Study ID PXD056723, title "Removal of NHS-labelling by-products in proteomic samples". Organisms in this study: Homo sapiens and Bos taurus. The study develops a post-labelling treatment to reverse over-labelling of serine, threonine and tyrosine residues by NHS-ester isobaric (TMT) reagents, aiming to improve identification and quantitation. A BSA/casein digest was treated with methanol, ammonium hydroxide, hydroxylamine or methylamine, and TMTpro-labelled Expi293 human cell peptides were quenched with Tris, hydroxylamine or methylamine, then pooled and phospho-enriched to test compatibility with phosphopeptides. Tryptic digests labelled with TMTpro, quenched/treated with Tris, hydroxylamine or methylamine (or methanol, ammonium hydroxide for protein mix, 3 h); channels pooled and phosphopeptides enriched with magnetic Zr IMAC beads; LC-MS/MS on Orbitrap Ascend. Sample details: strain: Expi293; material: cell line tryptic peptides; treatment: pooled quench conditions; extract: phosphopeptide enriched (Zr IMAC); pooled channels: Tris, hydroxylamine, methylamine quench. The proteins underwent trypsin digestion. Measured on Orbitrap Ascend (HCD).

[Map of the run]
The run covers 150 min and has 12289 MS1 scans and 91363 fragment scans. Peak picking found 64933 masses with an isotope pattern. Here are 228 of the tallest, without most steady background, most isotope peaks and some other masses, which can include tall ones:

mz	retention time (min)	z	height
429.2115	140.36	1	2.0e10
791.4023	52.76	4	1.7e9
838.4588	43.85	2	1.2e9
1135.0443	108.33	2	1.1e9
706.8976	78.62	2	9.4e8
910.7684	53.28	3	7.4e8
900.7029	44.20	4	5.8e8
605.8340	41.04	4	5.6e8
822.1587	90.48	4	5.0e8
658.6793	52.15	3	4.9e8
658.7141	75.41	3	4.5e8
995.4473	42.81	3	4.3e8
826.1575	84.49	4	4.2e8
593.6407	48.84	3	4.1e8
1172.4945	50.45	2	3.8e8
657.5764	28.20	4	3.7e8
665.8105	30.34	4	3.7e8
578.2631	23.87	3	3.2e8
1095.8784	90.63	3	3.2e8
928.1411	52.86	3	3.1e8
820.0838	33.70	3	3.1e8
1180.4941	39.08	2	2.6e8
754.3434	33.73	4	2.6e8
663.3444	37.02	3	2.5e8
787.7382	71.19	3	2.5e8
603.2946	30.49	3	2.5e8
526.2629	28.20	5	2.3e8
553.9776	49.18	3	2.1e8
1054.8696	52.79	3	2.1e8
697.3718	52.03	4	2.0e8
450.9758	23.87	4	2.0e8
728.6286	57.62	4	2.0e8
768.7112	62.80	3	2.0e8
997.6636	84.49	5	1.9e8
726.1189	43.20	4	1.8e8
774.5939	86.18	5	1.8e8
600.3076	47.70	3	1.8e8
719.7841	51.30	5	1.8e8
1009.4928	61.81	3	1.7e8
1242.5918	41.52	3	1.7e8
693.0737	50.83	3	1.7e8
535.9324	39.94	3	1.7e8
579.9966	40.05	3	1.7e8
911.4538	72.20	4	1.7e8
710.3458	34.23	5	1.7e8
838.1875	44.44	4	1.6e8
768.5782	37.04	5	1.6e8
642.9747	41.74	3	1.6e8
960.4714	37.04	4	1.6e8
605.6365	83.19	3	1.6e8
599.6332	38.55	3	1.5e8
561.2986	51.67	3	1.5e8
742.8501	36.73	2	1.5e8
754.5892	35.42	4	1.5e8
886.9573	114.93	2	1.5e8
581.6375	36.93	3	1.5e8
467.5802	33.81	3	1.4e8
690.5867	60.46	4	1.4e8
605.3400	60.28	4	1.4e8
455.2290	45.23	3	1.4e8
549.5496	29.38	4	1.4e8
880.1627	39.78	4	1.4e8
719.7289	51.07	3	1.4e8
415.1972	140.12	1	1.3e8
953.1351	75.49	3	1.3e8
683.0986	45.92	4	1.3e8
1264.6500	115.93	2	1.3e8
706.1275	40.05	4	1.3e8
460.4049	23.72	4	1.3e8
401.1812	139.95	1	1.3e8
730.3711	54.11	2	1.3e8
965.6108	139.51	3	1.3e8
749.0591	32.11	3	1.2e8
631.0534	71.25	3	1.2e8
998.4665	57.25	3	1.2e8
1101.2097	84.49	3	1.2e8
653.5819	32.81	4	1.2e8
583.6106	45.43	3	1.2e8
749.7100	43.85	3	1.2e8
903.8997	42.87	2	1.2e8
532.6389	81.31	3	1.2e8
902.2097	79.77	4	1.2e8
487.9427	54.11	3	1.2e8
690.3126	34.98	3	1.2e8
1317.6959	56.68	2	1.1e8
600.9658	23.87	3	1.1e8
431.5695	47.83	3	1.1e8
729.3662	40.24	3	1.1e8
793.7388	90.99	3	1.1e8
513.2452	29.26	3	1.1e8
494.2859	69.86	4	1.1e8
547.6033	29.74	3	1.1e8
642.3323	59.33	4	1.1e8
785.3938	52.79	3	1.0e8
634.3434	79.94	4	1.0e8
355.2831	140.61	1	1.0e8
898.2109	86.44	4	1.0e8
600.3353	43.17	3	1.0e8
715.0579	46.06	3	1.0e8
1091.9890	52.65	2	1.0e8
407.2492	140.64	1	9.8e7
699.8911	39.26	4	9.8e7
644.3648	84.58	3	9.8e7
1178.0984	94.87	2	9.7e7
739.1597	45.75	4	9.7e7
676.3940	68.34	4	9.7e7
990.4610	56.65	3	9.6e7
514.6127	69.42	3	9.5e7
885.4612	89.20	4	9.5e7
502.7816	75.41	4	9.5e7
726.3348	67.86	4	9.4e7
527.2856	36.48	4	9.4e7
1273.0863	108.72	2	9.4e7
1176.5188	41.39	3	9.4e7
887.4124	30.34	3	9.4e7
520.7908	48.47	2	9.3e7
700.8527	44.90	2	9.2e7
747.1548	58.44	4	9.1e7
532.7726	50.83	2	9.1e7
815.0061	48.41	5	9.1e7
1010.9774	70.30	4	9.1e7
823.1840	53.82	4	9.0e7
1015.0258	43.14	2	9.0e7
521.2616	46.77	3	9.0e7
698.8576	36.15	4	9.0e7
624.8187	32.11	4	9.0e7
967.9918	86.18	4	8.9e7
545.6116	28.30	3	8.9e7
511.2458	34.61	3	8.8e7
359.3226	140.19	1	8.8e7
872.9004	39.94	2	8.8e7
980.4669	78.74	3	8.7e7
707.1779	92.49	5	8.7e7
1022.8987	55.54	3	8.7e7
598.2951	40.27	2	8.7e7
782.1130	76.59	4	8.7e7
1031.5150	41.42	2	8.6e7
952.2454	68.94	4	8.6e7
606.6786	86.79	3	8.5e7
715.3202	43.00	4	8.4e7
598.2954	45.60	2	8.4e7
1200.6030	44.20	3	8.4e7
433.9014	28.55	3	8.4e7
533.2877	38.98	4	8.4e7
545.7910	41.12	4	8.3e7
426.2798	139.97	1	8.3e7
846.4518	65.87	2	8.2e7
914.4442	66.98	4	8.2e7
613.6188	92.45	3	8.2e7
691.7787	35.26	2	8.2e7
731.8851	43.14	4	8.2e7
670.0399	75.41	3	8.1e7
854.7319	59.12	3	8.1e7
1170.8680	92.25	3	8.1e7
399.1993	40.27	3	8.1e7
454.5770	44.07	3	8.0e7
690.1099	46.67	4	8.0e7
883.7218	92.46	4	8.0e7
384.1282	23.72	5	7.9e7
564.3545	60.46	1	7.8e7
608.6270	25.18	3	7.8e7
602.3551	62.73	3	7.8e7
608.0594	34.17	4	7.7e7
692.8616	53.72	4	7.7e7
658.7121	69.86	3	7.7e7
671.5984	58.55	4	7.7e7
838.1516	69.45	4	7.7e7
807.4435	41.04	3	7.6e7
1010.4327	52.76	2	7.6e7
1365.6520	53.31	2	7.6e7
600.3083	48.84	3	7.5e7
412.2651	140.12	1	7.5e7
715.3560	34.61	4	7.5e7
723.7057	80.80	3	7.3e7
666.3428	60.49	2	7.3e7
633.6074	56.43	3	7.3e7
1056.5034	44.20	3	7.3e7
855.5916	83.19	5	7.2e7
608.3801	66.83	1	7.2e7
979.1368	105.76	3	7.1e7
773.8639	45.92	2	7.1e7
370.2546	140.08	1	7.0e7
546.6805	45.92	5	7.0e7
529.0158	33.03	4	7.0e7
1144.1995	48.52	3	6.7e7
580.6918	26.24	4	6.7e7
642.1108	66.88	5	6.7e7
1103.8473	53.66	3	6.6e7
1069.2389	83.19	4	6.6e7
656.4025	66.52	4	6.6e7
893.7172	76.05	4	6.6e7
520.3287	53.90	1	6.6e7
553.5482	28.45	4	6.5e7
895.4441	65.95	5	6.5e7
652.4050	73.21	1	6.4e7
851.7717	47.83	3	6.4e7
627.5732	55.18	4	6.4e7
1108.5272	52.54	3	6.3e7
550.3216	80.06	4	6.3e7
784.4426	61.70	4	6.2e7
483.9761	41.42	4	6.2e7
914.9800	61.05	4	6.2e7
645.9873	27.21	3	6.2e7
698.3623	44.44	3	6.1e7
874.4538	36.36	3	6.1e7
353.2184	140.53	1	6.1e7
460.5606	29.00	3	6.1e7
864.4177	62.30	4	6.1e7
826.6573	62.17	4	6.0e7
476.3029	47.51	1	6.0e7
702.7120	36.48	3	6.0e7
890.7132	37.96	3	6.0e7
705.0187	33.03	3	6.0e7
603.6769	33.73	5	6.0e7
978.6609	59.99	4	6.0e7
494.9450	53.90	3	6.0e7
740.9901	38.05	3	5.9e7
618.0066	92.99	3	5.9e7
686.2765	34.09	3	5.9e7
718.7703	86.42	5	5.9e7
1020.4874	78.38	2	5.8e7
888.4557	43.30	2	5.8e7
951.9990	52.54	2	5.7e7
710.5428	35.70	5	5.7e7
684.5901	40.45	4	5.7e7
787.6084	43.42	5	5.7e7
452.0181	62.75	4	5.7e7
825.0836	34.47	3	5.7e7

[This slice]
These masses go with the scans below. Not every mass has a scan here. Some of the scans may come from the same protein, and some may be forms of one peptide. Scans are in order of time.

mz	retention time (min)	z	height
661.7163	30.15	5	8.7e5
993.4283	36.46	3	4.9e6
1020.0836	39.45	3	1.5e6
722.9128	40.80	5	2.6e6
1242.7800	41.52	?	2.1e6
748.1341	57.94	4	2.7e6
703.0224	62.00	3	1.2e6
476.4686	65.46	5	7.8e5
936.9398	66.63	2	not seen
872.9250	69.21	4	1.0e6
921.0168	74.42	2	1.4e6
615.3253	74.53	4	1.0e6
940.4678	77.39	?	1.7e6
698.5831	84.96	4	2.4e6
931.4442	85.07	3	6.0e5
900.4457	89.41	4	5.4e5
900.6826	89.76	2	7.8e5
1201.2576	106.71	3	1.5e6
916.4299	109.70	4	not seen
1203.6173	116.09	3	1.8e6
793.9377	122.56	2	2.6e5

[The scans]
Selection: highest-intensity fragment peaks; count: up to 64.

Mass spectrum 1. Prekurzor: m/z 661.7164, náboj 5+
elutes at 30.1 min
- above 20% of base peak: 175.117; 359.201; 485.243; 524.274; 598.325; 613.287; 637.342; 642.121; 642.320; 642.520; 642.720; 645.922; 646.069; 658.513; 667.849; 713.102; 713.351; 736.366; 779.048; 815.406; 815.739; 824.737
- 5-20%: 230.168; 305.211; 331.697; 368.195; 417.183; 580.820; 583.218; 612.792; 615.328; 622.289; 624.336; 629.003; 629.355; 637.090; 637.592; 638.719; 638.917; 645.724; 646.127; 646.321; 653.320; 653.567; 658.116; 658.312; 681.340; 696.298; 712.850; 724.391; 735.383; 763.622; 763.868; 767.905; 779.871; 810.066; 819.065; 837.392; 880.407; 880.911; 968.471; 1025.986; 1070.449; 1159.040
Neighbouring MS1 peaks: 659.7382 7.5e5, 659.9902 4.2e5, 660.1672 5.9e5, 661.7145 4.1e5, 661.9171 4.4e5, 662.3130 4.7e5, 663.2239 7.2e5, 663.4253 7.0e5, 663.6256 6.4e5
Fragment matches: {"y1": 175.117, "cleaved tag": 305.211, "b4++": 331.697, "y3": 359.201, "y7-H3PO4++": 368.195, "y7++": 417.183, "y5-H3PO4": 485.243, "b8++": 524.274, "b9++": 580.820, "y5": 583.218, "y6-H3PO4": 598.325, "b10-H2O++": 615.328, "b10++": 624.336, "prec-H3PO4^5": 642.121, "prec-H3PO4^5 isotope": 642.320, "prec-H3PO4^5 2nd isotope": 642.520, "prec-H3PO4^5 3rd isotope": 642.720, "prec-H2O^5": 658.116, "prec-NH3^5": 658.312, "prec-NH3^5 isotope": 658.513, "b11++": 667.849, "y6": 696.298, "b12++": 724.391, "y7-H3PO4": 735.383, "b19+++": 736.366, "b13++": 767.905, "b20+++": 779.048, "y14-H3PO4++": 779.871, "b21+++": 824.737, "y16-H3PO4++": 880.407, "y16-H3PO4++ isotope": 880.911, "b17++": 968.471}
Candidates:
1. (+304.21)-GGSRPSSNLSSLSNASERDQHHLGS(+79.97)PSR | almost certain
Protein: Bromodomain-containing protein 9 (BRD9, Q9H8M2)

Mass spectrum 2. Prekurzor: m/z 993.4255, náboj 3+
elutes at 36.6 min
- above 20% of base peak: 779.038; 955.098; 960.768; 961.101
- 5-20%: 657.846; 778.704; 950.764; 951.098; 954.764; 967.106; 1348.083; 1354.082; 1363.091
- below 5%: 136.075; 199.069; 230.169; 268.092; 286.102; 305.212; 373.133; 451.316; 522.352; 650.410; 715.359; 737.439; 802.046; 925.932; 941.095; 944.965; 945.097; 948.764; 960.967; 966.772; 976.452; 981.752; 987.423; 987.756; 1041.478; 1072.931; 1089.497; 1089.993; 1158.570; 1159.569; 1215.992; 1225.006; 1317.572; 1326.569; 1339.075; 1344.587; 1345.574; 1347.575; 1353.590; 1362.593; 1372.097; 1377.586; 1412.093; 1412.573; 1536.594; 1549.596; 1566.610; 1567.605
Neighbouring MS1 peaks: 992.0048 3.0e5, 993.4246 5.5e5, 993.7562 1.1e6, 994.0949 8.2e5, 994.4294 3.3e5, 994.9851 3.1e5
Fragment matches: {"Imm-Y": 136.075, "b2-H2O": 199.069, "b3-H2O": 286.102, "cleaved tag": 305.212, "b4-H2O": 373.133, "y1": 451.316, "y2": 522.352, "y3": 650.410, "y8++": 657.846, "y9++": 715.359, "y4": 737.439, "y12++": 925.932, "prec-H3PO4+++": 960.768, "prec-H3PO4+++ isotope": 961.101, "y13++": 976.452, "prec-H2O+++": 987.423, "prec-NH3+++": 987.756, "b14-H3PO4": 1566.610, "b14-H3PO4 isotope": 1567.605}
Candidates:
1. (+42.01)-SSSSSS(+79.97)PRETYEEDREYESQAK(+304.21) | less likely
2. (+42.01)-SS(+79.97)SSSSPRETYEEDREYESQAK(+304.21) | less likely
3. (+42.01)-SSS(+79.97)SSSPRETYEEDREYESQAK(+304.21) | less likely
4. (+42.01)-S(+79.97)SSSSSPRETYEEDREYESQAK(+304.21) | less likely
Localization is not certain.
Protein: Heterogeneous nuclear ribonucleoprotein L-like (HNRNPLL, Q8WVV9), if the peptide is right

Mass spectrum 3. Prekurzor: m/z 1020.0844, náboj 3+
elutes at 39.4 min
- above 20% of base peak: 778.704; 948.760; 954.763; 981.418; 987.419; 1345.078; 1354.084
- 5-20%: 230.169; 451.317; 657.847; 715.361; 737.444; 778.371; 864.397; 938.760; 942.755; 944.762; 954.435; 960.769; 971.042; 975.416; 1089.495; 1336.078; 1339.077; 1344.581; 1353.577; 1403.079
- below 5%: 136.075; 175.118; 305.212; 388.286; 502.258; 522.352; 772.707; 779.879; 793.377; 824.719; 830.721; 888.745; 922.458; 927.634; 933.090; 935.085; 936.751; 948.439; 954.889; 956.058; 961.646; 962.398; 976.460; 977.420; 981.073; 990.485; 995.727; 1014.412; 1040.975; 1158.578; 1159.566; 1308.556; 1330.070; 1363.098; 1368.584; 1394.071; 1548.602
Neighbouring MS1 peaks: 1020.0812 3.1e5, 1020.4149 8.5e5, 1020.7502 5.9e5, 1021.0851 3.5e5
Fragment matches: {"Imm-Y": 136.075, "cleaved tag": 305.212, "y1": 451.317, "y2": 522.352, "y8++": 657.847, "y9++": 715.361, "y4": 737.444, "y10++": 779.879, "y13++": 976.460, "prec-H3PO4+++": 987.419, "prec-NH3+++": 1014.412, "y14++": 1040.975, "y7": 1158.578}
Candidates:
1. (+42.01)-SS(+79.97)SSSS(+79.97)PRETYEEDREYESQAK(+304.21) | less likely
2. (+42.01)-S(+79.97)SSSSS(+79.97)PRETYEEDREYESQAK(+304.21) | less likely
3. (+42.01)-S(+79.97)S(+79.97)SSSSPRETYEEDREYESQAK(+304.21) | less likely
4. (+42.01)-SSS(+79.97)SSS(+79.97)PRETYEEDREYESQAK(+304.21) | less likely
Localization is not certain.
Protein: Heterogeneous nuclear ribonucleoprotein L-like (HNRNPLL, Q8WVV9), if the peptide is right

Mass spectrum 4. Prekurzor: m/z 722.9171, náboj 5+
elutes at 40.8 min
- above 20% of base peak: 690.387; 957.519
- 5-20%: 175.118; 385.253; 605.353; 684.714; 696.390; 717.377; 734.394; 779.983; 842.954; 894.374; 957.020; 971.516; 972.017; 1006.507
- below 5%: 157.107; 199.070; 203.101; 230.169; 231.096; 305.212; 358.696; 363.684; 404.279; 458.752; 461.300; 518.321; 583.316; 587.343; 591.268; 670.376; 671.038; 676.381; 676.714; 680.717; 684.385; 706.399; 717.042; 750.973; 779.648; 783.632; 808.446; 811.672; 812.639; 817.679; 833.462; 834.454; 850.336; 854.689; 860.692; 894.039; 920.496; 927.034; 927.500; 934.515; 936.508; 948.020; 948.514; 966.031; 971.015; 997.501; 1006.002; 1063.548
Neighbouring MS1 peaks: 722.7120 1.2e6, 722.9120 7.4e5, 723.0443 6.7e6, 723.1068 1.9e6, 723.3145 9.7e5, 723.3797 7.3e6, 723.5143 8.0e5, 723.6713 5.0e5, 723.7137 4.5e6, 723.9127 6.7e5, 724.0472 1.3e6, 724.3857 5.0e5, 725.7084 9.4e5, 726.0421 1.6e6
Fragment matches: {"y1-H2O": 157.107, "y1": 175.118, "cleaved tag": 305.212, "y5++": 363.684, "b1": 404.279, "b2": 461.300, "b3": 518.321, "b4-H2O": 587.343, "y9-H3PO4++": 591.268, "b4": 605.353, "a5": 706.399, "b5": 734.394, "b6": 833.462, "b7": 934.515, "b8": 1063.548}
Candidates:
1. (+304.21)-VGGSEVTELSGSGHDSSYYDDRS(+79.97)DHERER | about even
2. (+304.21)-VGGSEVTELSGS(+79.97)GHDSSYYDDRSDHERER | less likely
3. (+304.21)-VGGSEVTELS(+79.97)GSGHDSSYYDDRSDHERER | less likely
4. (+304.21)-VGGSEVTELSGSGHDS(+79.97)SYYDDRSDHERER | less likely
Localization is not certain.
Protein: Bromodomain-containing protein 9 (BRD9, Q9H8M2), if the peptide is right

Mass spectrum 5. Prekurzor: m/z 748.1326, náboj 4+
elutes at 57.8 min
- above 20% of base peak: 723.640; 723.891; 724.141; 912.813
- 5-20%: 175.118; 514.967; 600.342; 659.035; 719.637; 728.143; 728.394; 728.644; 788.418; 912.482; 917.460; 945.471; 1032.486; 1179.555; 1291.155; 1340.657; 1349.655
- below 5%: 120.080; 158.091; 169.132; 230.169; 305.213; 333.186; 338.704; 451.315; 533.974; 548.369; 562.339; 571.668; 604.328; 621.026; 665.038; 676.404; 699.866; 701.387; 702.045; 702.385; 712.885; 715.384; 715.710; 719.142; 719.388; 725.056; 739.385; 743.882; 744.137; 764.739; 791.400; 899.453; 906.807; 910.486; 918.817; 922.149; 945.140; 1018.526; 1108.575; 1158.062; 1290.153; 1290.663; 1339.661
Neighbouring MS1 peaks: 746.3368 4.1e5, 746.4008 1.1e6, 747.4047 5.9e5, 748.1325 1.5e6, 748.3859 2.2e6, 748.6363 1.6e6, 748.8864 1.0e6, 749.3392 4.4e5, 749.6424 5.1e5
Fragment matches: {"Imm-F": 120.080, "y1-NH3": 158.091, "y1": 175.118, "cleaved tag": 305.213, "b3++": 338.704, "y5": 600.342, "b12+++": 604.328, "b3": 676.404, "y6": 701.387, "prec-H3PO4++++": 723.640, "prec-H3PO4++++ isotope": 723.891, "prec-H3PO4++++ 2nd isotope": 724.141, "prec-NH3++++": 743.882, "prec-NH3++++ isotope": 744.137, "y7": 788.418, "y8-H2O": 899.453, "y8": 917.460, "y9": 1032.486, "y19-H3PO4++": 1108.575, "y10": 1179.555, "y12": 1349.655}
Candidates:
1. (+304.21)-RTNPPGGK(+304.21)GS(+79.97)GIFDESTPVQTR | highly likely
Protein: Jupiter microtubule associated homolog 2 (JPT2, Q9H910)

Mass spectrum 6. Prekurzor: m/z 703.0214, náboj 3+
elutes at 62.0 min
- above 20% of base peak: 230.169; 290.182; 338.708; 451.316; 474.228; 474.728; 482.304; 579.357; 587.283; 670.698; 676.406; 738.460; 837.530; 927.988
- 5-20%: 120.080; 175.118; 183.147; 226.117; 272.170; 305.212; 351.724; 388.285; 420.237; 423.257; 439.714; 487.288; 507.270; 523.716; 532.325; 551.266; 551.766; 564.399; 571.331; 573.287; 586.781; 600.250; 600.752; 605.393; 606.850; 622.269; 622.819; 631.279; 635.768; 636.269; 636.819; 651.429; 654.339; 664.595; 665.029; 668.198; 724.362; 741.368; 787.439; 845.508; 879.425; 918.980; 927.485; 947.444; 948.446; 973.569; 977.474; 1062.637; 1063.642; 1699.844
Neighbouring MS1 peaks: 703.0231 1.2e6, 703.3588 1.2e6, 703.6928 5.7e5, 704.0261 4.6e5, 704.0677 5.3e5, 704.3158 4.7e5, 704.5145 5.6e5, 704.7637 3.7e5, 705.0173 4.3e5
Fragment matches: {"Imm-F": 120.080, "internal-PGA": 226.117, "cleaved tag": 305.212, "b1": 420.237, "b5++": 439.714, "y1": 451.316, "b6-H3PO4++": 474.228, "b6-H3PO4++ isotope": 474.728, "b2": 507.270, "b8-H3PO4++": 551.266, "y2": 564.399, "b9-H3PO4++": 586.781, "b8++": 600.250, "b9++": 635.768, "b9++ isotope": 636.269, "y3": 651.429, "b3": 654.339, "y4": 738.460, "b4": 741.368, "y5": 837.530, "b6-H3PO4": 947.444, "b6-H3PO4 isotope": 948.446, "y8": 1062.637}
Candidates:
1. (+304.21)-DSFSHS(+79.97)PGAVSSLK(+304.21) | almost certain
Protein: WD repeat and coiled-coil-containing protein (WDCP, Q9H6R7)

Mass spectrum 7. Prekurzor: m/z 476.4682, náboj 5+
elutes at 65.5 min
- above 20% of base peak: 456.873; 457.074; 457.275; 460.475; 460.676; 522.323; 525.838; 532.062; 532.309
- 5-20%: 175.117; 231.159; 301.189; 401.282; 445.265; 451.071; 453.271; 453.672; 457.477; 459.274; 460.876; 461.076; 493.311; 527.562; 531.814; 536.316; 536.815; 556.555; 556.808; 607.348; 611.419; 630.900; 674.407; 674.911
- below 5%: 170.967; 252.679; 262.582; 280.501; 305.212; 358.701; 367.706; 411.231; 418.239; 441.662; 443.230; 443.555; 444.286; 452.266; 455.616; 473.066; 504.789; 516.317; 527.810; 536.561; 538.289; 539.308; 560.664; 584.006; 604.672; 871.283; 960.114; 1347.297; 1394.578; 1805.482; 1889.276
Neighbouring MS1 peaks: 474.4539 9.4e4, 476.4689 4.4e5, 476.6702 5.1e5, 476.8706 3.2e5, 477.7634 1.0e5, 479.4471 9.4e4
Fragment matches: {"y1": 175.117, "b1++": 231.159, "b3-H3PO4++": 301.189, "cleaved tag": 305.212, "b4-H3PO4++": 358.701, "y3": 401.282, "b9+++": 443.555, "y12+++": 455.616, "prec-H3PO4^5": 456.873, "prec-H3PO4^5 isotope": 457.074, "prec-H3PO4^5 2nd isotope": 457.275, "prec-H3PO4^5 3rd isotope": 457.477, "prec-NH3^5": 473.066, "y13+++": 493.311, "y14+++": 522.323, "y9++": 525.838, "y15+++": 560.664, "y5": 611.419, "y11-NH3++": 630.900, "y12-NH3++": 674.407, "y12-NH3++ isotope": 674.911}
Candidates:
1. (+304.21)-RAS(+79.97)DSLSARPSVRPLLLR | more likely than not
2. (+304.21)-RASDSLS(+79.97)ARPSVRPLLLR | less likely
3. (+304.21)-RASDS(+79.97)LSARPSVRPLLLR | less likely
Localization is not certain.
Protein: Phospholipid-transporting ATPase IG (ATP11C, Q8NB49)

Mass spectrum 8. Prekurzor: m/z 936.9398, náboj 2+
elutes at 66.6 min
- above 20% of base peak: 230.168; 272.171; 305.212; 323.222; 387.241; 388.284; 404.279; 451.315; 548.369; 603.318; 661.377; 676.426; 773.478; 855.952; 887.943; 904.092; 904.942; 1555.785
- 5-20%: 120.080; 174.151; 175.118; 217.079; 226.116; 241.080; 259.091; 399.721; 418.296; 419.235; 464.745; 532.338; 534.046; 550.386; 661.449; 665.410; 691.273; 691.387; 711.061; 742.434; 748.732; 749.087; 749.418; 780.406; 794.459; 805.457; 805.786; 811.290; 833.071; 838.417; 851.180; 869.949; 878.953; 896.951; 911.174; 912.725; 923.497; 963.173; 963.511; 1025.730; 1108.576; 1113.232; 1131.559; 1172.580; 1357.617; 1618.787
Fragment matches: {"Imm-F": 120.080, "y1": 175.118, "y2": 272.171, "cleaved tag": 305.212, "b1": 418.296, "y3": 419.235, "y5": 603.318, "b4": 691.387, "b5": 838.417, "prec-H3PO4++": 887.943, "prec-CH4SO++": 904.942, "b9-H3PO4": 1172.580, "y13-H3PO4": 1357.617}
Candidates:
1. (+304.21)-LSGEM(+15.99)PPAS(+79.97)PSFPR | almost certain
Protein: Lethal(3)malignant brain tumor-like protein 3 (L3MBTL3, Q96JM7)

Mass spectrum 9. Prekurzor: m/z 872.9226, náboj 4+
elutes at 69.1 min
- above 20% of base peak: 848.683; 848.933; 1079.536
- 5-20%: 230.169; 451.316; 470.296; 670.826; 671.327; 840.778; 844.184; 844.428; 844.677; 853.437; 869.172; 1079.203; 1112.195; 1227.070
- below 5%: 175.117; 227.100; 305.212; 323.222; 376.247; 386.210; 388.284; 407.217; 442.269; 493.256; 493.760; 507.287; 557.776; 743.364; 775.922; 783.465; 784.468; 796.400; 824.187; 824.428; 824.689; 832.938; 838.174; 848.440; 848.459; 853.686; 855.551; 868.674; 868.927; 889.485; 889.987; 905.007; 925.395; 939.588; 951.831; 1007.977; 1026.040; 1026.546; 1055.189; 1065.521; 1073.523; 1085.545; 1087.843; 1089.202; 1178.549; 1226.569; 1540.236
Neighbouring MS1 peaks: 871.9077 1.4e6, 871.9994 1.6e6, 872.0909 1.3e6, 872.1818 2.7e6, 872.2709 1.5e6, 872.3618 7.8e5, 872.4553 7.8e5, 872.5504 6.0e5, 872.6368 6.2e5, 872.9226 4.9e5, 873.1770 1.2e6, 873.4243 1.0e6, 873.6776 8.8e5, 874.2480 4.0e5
Fragment matches: {"y1": 175.117, "cleaved tag": 305.212, "b1": 376.247, "y3": 386.210, "y7++": 407.217, "b3++": 470.296, "y9++": 493.256, "y9++ isotope": 493.760, "b2": 507.287, "y10++": 557.776, "y12++": 670.826, "y12++ isotope": 671.327, "b10++": 775.922, "y7-NH3": 796.400, "b11-NH3++": 824.428, "b11++": 832.938, "prec-H3PO4++++": 848.440, "prec-NH3++++": 868.674, "prec-NH3++++ isotope": 868.927, "prec-NH3++++ 2nd isotope": 869.172, "b12++": 889.485, "b12++ isotope": 889.987, "b3": 939.588, "y19-H3PO4++": 1007.977, "b15-H3PO4++": 1026.040, "b15-H3PO4++ isotope": 1026.546, "y11-NH3": 1226.569}
Candidates:
1. (+304.21)-AMK(+304.21)PPGGESSNLFGS(+79.97)PEEATPSSRPNR | almost certain
Protein: Jupiter microtubule associated homolog 2 (JPT2, Q9H910)

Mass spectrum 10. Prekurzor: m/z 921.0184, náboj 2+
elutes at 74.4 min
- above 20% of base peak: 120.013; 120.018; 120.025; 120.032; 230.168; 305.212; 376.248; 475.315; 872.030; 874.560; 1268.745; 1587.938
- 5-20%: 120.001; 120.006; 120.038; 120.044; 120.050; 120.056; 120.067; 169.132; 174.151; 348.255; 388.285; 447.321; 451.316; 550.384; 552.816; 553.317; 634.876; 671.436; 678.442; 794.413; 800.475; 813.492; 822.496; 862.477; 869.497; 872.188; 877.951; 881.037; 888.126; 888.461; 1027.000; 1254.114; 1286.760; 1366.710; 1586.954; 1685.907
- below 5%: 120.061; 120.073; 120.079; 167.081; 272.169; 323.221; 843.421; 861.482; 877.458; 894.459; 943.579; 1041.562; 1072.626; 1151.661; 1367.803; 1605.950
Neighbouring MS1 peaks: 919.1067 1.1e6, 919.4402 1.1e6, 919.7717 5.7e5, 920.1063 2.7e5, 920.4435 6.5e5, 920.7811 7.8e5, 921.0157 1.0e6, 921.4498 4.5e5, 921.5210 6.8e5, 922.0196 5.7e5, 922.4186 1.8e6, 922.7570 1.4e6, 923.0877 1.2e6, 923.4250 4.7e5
Fragment matches: {"cleaved tag": 305.212, "a1": 348.255, "b1": 376.248, "a2": 447.321, "b2": 475.315, "y2": 550.384, "y9-H3PO4++": 634.876, "b4": 671.436, "y3": 678.442, "b5": 800.475, "b10-H3PO4++": 813.492, "b10++": 862.477, "b6-H3PO4": 869.497, "prec-H3PO4++": 872.030, "y5": 874.560, "y6-H3PO4": 943.579, "y6": 1041.562, "y7-H3PO4": 1072.626, "y9-H3PO4": 1268.745, "y9": 1366.710, "y10-H3PO4": 1367.803}
Candidates:
1. (+304.21)-AVPVES(+79.97)PVQK(+304.21)V | almost certain
Protein: Adenosine 3'-phospho 5'-phosphosulfate transporter 1 (SLC35B2, Q8TB61)

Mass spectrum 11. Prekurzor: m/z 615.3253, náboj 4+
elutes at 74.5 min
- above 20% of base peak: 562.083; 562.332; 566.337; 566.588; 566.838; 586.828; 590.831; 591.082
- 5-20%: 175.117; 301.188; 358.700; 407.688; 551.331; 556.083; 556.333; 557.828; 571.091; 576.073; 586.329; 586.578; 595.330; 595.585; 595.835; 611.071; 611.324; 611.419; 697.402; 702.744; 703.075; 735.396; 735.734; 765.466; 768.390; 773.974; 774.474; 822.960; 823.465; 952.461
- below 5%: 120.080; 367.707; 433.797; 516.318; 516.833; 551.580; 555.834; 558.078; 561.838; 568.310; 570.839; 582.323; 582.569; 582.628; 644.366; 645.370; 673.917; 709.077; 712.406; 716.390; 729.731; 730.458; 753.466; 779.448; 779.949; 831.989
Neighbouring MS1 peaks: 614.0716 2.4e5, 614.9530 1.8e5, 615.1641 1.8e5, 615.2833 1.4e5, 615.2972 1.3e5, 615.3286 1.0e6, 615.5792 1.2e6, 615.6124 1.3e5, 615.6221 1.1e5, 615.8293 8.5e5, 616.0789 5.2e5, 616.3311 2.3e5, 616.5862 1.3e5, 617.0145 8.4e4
Fragment matches: {"y1": 175.117, "b3-H3PO4++": 301.188, "b4-H3PO4++": 358.700, "b4++": 407.688, "y7++": 433.797, "y9-H3PO4++": 516.833, "prec-H3PO4++++": 590.831, "prec-H3PO4++++ isotope": 591.082, "prec-NH3++++": 611.071, "prec-NH3++++ isotope": 611.324, "y5": 611.419, "y12-H3PO4++": 673.917, "b4-H3PO4": 716.390, "y13-H3PO4++": 730.458, "y14-H3PO4++": 773.974, "y14-H3PO4++ isotope": 774.474, "y13++": 779.448, "y13++ isotope": 779.949, "y14++": 822.960, "y14++ isotope": 823.465}
Candidates:
1. (+304.21)-RAS(+79.97)DSLSARPS(+79.97)VRPLLLR | more likely than not
2. (+304.21)-RAS(+79.97)DSLS(+79.97)ARPSVRPLLLR | less likely
Localization is not certain.
Protein: Phospholipid-transporting ATPase IG (ATP11C, Q8NB49)

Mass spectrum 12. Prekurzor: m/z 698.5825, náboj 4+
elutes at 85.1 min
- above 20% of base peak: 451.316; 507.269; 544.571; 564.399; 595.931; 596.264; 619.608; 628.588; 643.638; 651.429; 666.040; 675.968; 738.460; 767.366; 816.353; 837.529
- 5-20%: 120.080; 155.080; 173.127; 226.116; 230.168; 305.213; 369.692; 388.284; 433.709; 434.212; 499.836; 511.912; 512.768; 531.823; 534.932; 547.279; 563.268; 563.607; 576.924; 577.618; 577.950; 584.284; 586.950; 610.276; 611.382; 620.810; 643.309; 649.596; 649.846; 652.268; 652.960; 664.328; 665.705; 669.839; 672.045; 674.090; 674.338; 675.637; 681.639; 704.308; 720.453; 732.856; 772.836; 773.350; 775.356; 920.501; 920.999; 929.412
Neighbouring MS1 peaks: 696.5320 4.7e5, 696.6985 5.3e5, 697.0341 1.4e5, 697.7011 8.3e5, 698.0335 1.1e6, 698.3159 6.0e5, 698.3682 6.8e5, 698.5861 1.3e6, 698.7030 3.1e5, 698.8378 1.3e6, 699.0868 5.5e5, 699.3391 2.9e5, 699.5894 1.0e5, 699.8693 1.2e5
Against scan 6, this peptide measures about 684.26 Da heavier. The peaks in common include that scan's y1, y2, y3, y4 and y5.
Fragment matches: {"Imm-F": 120.080, "internal-PG": 155.080, "internal-PGA": 226.116, "cleaved tag": 305.213, "y1": 451.316, "b2": 507.269, "b6++": 512.768, "y8++": 531.823, "b7-H3PO4++": 547.279, "y2": 564.399, "b7++": 596.264, "b8-H3PO4++": 620.810, "b13+++": 628.588, "y3": 651.429, "b14+++": 652.268, "b9-H3PO4++": 664.328, "prec-H3PO4++++": 674.090, "prec-H3PO4++++ isotope": 674.338, "b9-H2O++": 704.308, "y4-H2O": 720.453, "b10-H3PO4++": 732.856, "y4": 738.460, "b10-H2O++": 772.836, "b11-H3PO4++": 816.353, "y5": 837.529}
Candidates:
1. (+304.21)-SDVFRDS(+79.97)FSHS(+79.97)PGAVSSLK(+304.21) | highly likely
2. (+304.21)-SDVFRDS(+79.97)FS(+79.97)HSPGAVSSLK(+304.21) | less likely
Localization is not certain.
Protein: WD repeat and coiled-coil-containing protein (WDCP, Q9H6R7)

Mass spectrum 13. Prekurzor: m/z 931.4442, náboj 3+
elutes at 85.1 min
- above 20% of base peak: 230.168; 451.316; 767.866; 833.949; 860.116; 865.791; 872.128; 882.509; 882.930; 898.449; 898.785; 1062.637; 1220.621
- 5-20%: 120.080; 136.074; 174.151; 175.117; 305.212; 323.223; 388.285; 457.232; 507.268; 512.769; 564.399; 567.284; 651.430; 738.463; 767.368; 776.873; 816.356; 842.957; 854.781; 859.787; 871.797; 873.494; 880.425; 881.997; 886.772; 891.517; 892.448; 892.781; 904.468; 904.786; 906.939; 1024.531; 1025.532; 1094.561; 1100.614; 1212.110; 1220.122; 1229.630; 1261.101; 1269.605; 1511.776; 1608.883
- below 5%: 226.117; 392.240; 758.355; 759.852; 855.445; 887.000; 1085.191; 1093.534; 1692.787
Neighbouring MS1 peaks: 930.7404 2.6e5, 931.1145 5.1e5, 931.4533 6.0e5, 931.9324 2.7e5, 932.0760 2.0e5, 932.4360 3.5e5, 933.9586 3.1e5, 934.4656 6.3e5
Fragment matches: {"Imm-F": 120.080, "internal-PGA": 226.117, "cleaved tag": 305.212, "b1": 392.240, "y1": 451.316, "b2": 507.268, "b6++": 512.769, "y2": 564.399, "y3": 651.430, "y4": 738.463, "b11-H3PO4++": 816.356, "prec-H3PO4+++": 898.449, "prec-H3PO4+++ isotope": 898.785, "b6": 1024.531, "b6 isotope": 1025.532, "y8": 1062.637, "y9": 1229.630}
Candidates:
1. (+304.21)-SDVFRDS(+79.97)FSHS(+79.97)PGAVSSLK(+304.21) at M+1 | about even
2. (+304.21)-SDVFRDSFS(+79.97)HS(+79.97)PGAVSSLK(+304.21) at M+1 | less likely
3. (+304.21)-SDVFRDS(+79.97)FS(+79.97)HSPGAVSSLK(+304.21) at M+1 | less likely
Localization is not certain.
Protein: WD repeat and coiled-coil-containing protein (WDCP, Q9H6R7)

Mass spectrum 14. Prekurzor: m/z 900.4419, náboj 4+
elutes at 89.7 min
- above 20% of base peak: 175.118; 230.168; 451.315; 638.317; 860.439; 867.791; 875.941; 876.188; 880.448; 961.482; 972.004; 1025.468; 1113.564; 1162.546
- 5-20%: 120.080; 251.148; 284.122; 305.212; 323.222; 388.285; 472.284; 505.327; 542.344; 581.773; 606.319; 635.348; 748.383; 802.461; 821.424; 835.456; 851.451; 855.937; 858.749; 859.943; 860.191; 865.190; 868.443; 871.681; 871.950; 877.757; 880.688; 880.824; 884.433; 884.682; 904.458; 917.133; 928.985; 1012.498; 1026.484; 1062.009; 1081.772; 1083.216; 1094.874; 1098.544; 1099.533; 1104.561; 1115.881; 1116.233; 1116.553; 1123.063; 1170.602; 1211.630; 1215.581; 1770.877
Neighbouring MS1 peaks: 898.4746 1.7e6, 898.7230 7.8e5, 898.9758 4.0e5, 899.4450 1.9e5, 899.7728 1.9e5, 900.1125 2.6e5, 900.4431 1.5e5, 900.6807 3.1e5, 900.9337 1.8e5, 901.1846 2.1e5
Fragment matches: {"y1": 175.118, "internal-PAD": 284.122, "cleaved tag": 305.212, "y4": 472.284, "y9++": 581.773, "y10-CH4SO++": 606.319, "y5": 635.348, "y10++": 638.317, "b5-H3PO4": 748.383, "y6": 821.424, "b21+++": 858.749, "b14-H3PO4++": 871.950, "prec-H3PO4++++": 875.941, "prec-H3PO4++++ isotope": 876.188, "b22+++": 877.757, "prec-CH4SO++++": 884.433, "prec-CH4SO++++ isotope": 884.682, "y7-CH4SO": 904.458, "y25+++": 961.482, "b16-H3PO4++": 972.004, "y9-CH4SO": 1098.544, "b19-H3PO4++": 1113.564, "y9": 1162.546, "y10-CH4SO": 1211.630}
Candidates:
1. (+304.21)-SGS(+79.97)TESLNPRPQTTISPADLHGM(+15.99)WYPTVR | less likely
2. (+304.21)-S(+79.97)GSTESLNPRPQTTISPADLHGM(+15.99)WYPTVR | less likely
3. (+304.21)-SGSTES(+79.97)LNPRPQTTISPADLHGM(+15.99)WYPTVR | less likely
4. (+304.21)-SGST(+79.97)ESLNPRPQTTISPADLHGM(+15.99)WYPTVR | less likely
Localization is not certain.
Protein: Conserved oligomeric Golgi complex subunit 3 (COG3, Q96JB2)

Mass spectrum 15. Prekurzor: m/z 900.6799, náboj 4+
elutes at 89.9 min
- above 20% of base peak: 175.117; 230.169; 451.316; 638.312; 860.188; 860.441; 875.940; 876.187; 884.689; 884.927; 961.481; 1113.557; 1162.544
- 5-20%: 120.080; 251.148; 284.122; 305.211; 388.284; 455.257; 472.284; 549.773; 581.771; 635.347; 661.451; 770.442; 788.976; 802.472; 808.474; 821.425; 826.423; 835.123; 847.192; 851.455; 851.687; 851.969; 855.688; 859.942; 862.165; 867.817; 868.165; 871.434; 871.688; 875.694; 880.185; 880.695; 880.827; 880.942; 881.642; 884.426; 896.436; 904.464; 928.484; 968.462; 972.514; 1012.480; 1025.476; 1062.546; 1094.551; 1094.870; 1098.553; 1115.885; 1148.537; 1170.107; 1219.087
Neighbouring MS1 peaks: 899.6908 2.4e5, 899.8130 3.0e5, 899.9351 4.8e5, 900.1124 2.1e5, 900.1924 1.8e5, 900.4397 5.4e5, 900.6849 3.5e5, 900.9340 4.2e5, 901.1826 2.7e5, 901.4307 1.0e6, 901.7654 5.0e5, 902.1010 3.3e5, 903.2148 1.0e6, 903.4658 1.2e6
Fragment matches: {"y1": 175.117, "internal-PAD": 284.122, "cleaved tag": 305.211, "y4-NH3": 455.257, "y4": 472.284, "y9-CH4SO++": 549.773, "y9++": 581.771, "y5": 635.347, "y10++": 638.312, "y6": 821.425, "prec-H3PO4++++": 875.940, "prec-H3PO4++++ isotope": 876.187, "prec-CH4SO++++": 884.426, "y7-CH4SO": 904.464, "b15-H3PO4++": 928.484, "y25+++": 961.481, "y7": 968.462, "b16-NH3++": 1012.480, "y8": 1025.476, "b8-H3PO4": 1062.546, "b19-H3PO4++": 1113.557, "y9": 1162.544, "b20-H3PO4++": 1170.107, "b20++": 1219.087}
Candidates:
1. (+304.21)-S(+79.97)GSTESLNPRPQTTISPADLHGM(+15.99)WYPTVR at M+1 | less likely
2. (+304.21)-SGS(+79.97)TESLNPRPQTTISPADLHGM(+15.99)WYPTVR at M+1 | less likely
3. (+304.21)-SGST(+79.97)ESLNPRPQTTISPADLHGM(+15.99)WYPTVR at M+1 | less likely
4. (+304.21)-SGSTES(+79.97)LNPRPQTTISPADLHGM(+15.99)WYPTVR at M+1 | less likely
Localization is not certain.
Protein: Conserved oligomeric Golgi complex subunit 3 (COG3, Q96JB2)

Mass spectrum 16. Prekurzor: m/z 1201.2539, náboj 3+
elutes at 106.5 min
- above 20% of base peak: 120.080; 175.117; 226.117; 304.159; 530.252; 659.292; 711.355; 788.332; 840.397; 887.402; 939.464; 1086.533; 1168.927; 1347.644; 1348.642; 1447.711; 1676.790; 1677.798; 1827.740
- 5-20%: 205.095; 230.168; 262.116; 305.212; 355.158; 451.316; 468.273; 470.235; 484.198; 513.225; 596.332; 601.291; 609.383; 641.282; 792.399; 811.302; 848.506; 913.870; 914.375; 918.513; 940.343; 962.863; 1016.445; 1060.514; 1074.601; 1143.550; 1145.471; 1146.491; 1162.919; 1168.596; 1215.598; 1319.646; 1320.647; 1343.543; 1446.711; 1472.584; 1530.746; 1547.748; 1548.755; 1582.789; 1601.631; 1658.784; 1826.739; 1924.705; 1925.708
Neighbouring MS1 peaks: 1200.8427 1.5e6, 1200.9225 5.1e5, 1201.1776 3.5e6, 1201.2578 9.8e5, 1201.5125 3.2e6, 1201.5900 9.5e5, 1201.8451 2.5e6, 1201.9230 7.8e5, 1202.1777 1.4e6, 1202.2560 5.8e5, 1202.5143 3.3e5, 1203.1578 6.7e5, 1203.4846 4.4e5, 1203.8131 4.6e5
Fragment matches: {"Imm-F": 120.080, "cleaved tag": 305.212, "y1": 451.316, "y3": 609.383, "y6": 848.506, "b6": 918.513, "y8": 1074.601, "b24-H3PO4++": 1447.711, "b12": 1582.789}
Candidates:
1. (+304.21)-LSVGEQPDVTHDPYEFLQS(+79.97)PEPAASAK(+304.21) at M+1 | about even
2. (+304.21)-LSVGEQPDVTHDPY(+79.97)EFLQSPEPAASAK(+304.21) at M+1 | less likely
Localization is not certain.
Protein: Bromodomain-containing protein 9 (BRD9, Q9H8M2), if the peptide is right

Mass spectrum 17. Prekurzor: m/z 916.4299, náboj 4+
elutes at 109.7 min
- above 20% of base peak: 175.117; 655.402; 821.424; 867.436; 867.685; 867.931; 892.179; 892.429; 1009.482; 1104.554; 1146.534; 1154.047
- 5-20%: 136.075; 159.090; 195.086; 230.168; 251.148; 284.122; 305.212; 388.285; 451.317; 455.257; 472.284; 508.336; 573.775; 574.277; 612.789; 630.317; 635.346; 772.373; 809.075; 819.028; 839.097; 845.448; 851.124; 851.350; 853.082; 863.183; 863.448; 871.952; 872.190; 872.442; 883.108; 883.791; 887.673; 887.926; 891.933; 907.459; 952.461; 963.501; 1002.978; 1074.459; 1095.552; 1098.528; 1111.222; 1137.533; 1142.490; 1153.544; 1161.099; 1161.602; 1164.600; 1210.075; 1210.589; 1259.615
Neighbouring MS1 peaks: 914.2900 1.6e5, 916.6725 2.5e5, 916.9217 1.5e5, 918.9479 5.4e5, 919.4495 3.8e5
Fragment matches: {"Imm-Y": 136.075, "Imm-W": 159.090, "y1": 175.117, "internal-PAD": 284.122, "cleaved tag": 305.212, "y4-NH3": 455.257, "y4": 472.284, "y9++": 573.775, "y9++ isotope": 574.277, "y10++": 630.317, "y5": 635.346, "y6": 821.424, "b12-NH3++": 851.350, "prec-H3PO4++++": 891.933, "y7": 952.461, "y8": 1009.482, "b8-H3PO4": 1142.490, "y9": 1146.534, "b19-H3PO4++": 1153.544, "b19-H3PO4++ isotope": 1154.047, "b20-H3PO4++": 1210.075, "y10": 1259.615}
Candidates:
1. (+304.21)-S(+79.97)GS(+79.97)TESLNPRPQTTISPADLHGMWYPTVR | less likely
2. (+304.21)-SGS(+79.97)TES(+79.97)LNPRPQTTISPADLHGMWYPTVR | less likely
3. (+304.21)-S(+79.97)GSTES(+79.97)LNPRPQTTISPADLHGMWYPTVR | less likely
4. (+304.21)-SGS(+79.97)TESLNPRPQTTIS(+79.97)PADLHGMWYPTVR | less likely
Localization is not certain.
Protein: Conserved oligomeric Golgi complex subunit 3 (COG3, Q96JB2), if the peptide is right

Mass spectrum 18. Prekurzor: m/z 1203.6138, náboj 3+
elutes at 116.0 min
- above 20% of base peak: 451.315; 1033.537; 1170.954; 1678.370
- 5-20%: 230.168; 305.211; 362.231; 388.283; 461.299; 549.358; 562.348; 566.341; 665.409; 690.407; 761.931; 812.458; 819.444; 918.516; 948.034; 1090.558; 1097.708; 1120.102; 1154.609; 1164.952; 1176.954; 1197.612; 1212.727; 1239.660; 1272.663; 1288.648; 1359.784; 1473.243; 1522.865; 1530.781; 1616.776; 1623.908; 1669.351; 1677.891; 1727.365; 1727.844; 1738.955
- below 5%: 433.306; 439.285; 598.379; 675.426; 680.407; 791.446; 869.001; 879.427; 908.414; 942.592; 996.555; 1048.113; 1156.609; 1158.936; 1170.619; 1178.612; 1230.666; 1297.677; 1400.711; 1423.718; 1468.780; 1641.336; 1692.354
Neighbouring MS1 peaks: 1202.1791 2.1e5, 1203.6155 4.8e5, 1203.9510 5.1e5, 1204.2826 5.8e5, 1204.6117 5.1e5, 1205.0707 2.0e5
Fragment matches: {"cleaved tag": 305.211, "b1": 362.231, "a2": 433.306, "y1": 451.315, "b2": 461.299, "y4++": 549.358, "b3": 562.348, "y2": 566.341, "y3": 665.409, "y6++": 680.407, "b4": 690.407, "y7++": 761.931, "a5": 791.446, "y8++": 812.458, "b5": 819.444, "y9++": 869.001, "b6": 918.516, "y11++": 948.034, "b7": 1033.537, "b8": 1090.558, "y4": 1097.708, "y14++": 1120.102, "y15-H3PO4++": 1154.609, "prec-H3PO4+++": 1170.954, "prec-H2O+++": 1197.612, "y5": 1212.727, "y17-H3PO4++": 1239.660, "b10-H3PO4": 1272.663, "y17++": 1288.648, "y6": 1359.784, "b11-H3PO4": 1400.711, "b21-H3PO4++": 1423.718, "b22-H3PO4++": 1473.243, "y7": 1522.865, "b23-H3PO4++": 1530.781, "b13-H3PO4": 1616.776, "y8": 1623.908}
Candidates:
1. (+304.21)-GVTQEVDGLS(+79.97)QTDGTLTYFDK(+304.21)VDK(+304.21) | highly likely
Protein: Phospholipid-transporting ATPase IG (ATP11C, Q8NB49)

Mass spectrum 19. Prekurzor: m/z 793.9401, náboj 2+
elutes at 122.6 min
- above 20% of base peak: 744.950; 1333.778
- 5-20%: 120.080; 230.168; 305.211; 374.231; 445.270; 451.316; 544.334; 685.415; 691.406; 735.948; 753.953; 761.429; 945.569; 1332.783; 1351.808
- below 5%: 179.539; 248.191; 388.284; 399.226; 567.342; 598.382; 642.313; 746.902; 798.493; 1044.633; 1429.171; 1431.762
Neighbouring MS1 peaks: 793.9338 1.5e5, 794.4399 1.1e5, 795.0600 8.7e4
Fragment matches: {"Imm-F": 120.080, "cleaved tag": 305.211, "b2-H3PO4": 445.270, "y1": 451.316, "b3-H3PO4": 544.334, "y2": 598.382, "b3": 642.313, "y3": 685.415, "b4-H3PO4": 691.406, "prec-H3PO4++": 744.950, "y4": 798.493, "y5": 945.569, "y6": 1044.633}
Candidates:
1. (+304.21)-S(+79.97)AVFLSFK(+304.21) | almost certain
Protein: Lethal(3)malignant brain tumor-like protein 3 (L3MBTL3, Q96JM7)

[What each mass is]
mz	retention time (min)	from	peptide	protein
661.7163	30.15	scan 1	(+304.21)-GGSRPSSNLSSLSNASERDQHHLGS(+79.97)PSR	BRD9
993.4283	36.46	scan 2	(+42.01)-SSSSSS(+79.97)PRETYEEDREYESQAK(+304.21) (only a guess)	HNRNPLL, if the peptide is right
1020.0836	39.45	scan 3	(+42.01)-SS(+79.97)SSSS(+79.97)PRETYEEDREYESQAK(+304.21) (only a guess)	HNRNPLL, if the peptide is right
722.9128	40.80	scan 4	(+304.21)-VGGSEVTELSGSGHDSSYYDDRS(+79.97)DHERER (uncertain)	BRD9, if the peptide is right
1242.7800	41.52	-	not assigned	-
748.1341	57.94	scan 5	(+304.21)-RTNPPGGK(+304.21)GS(+79.97)GIFDESTPVQTR	JPT2
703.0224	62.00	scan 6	(+304.21)-DSFSHS(+79.97)PGAVSSLK(+304.21)	WDCP
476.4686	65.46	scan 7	(+304.21)-RAS(+79.97)DSLSARPSVRPLLLR (site uncertain)	ATP11C
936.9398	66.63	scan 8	(+304.21)-LSGEM(+15.99)PPAS(+79.97)PSFPR	L3MBTL3
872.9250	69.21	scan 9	(+304.21)-AMK(+304.21)PPGGESSNLFGS(+79.97)PEEATPSSRPNR	JPT2
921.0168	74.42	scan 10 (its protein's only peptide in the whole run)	(+304.21)-AVPVES(+79.97)PVQK(+304.21)V	SLC35B2 (rests on one peptide)
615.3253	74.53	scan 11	(+304.21)-RAS(+79.97)DSLSARPS(+79.97)VRPLLLR (site uncertain)	ATP11C
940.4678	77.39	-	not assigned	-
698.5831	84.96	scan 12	(+304.21)-SDVFRDS(+79.97)FSHS(+79.97)PGAVSSLK(+304.21) (site uncertain)	WDCP
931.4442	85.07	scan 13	(+304.21)-SDVFRDS(+79.97)FSHS(+79.97)PGAVSSLK(+304.21) at M+1 (site uncertain)	WDCP
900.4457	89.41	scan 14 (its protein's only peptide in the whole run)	(+304.21)-SGS(+79.97)TESLNPRPQTTISPADLHGM(+15.99)WYPTVR (site uncertain)	COG3 (rests on one peptide)
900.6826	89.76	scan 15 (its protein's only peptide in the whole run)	(+304.21)-S(+79.97)GSTESLNPRPQTTISPADLHGM(+15.99)WYPTVR at M+1 (site uncertain)	COG3 (rests on one peptide)
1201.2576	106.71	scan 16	(+304.21)-LSVGEQPDVTHDPYEFLQS(+79.97)PEPAASAK(+304.21) at M+1 (only a guess)	BRD9, if the peptide is right
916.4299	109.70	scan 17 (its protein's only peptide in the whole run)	(+304.21)-S(+79.97)GS(+79.97)TESLNPRPQTTISPADLHGMWYPTVR (only a guess)	COG3, if the peptide is right (rests on one peptide)
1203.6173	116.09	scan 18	(+304.21)-GVTQEVDGLS(+79.97)QTDGTLTYFDK(+304.21)VDK(+304.21)	ATP11C
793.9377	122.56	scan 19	(+304.21)-S(+79.97)AVFLSFK(+304.21)	L3MBTL3

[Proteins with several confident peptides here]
- Scans 5 and 9: 2 peptides of Jupiter microtubule associated homolog 2 (JPT2, Q9H910). These scans cover residues 16-42 and 60-81 of its 190 residues.
- Scans 6, 12 and 13: 2 peptides of WD repeat and coiled-coil-containing protein (WDCP, Q9H6R7). These scans cover residues 680-698 of its 721 residues.
- Scans 7, 11 and 18: 2 peptides of Phospholipid-transporting ATPase IG (ATP11C, Q8NB49). These scans cover residues 436-459 and 1106-1123 of its 1132 residues.
- Scans 8 and 19: 2 peptides of Lethal(3)malignant brain tumor-like protein 3 (L3MBTL3, Q96JM7). These scans cover residues 600-613 and 670-677 of its 780 residues.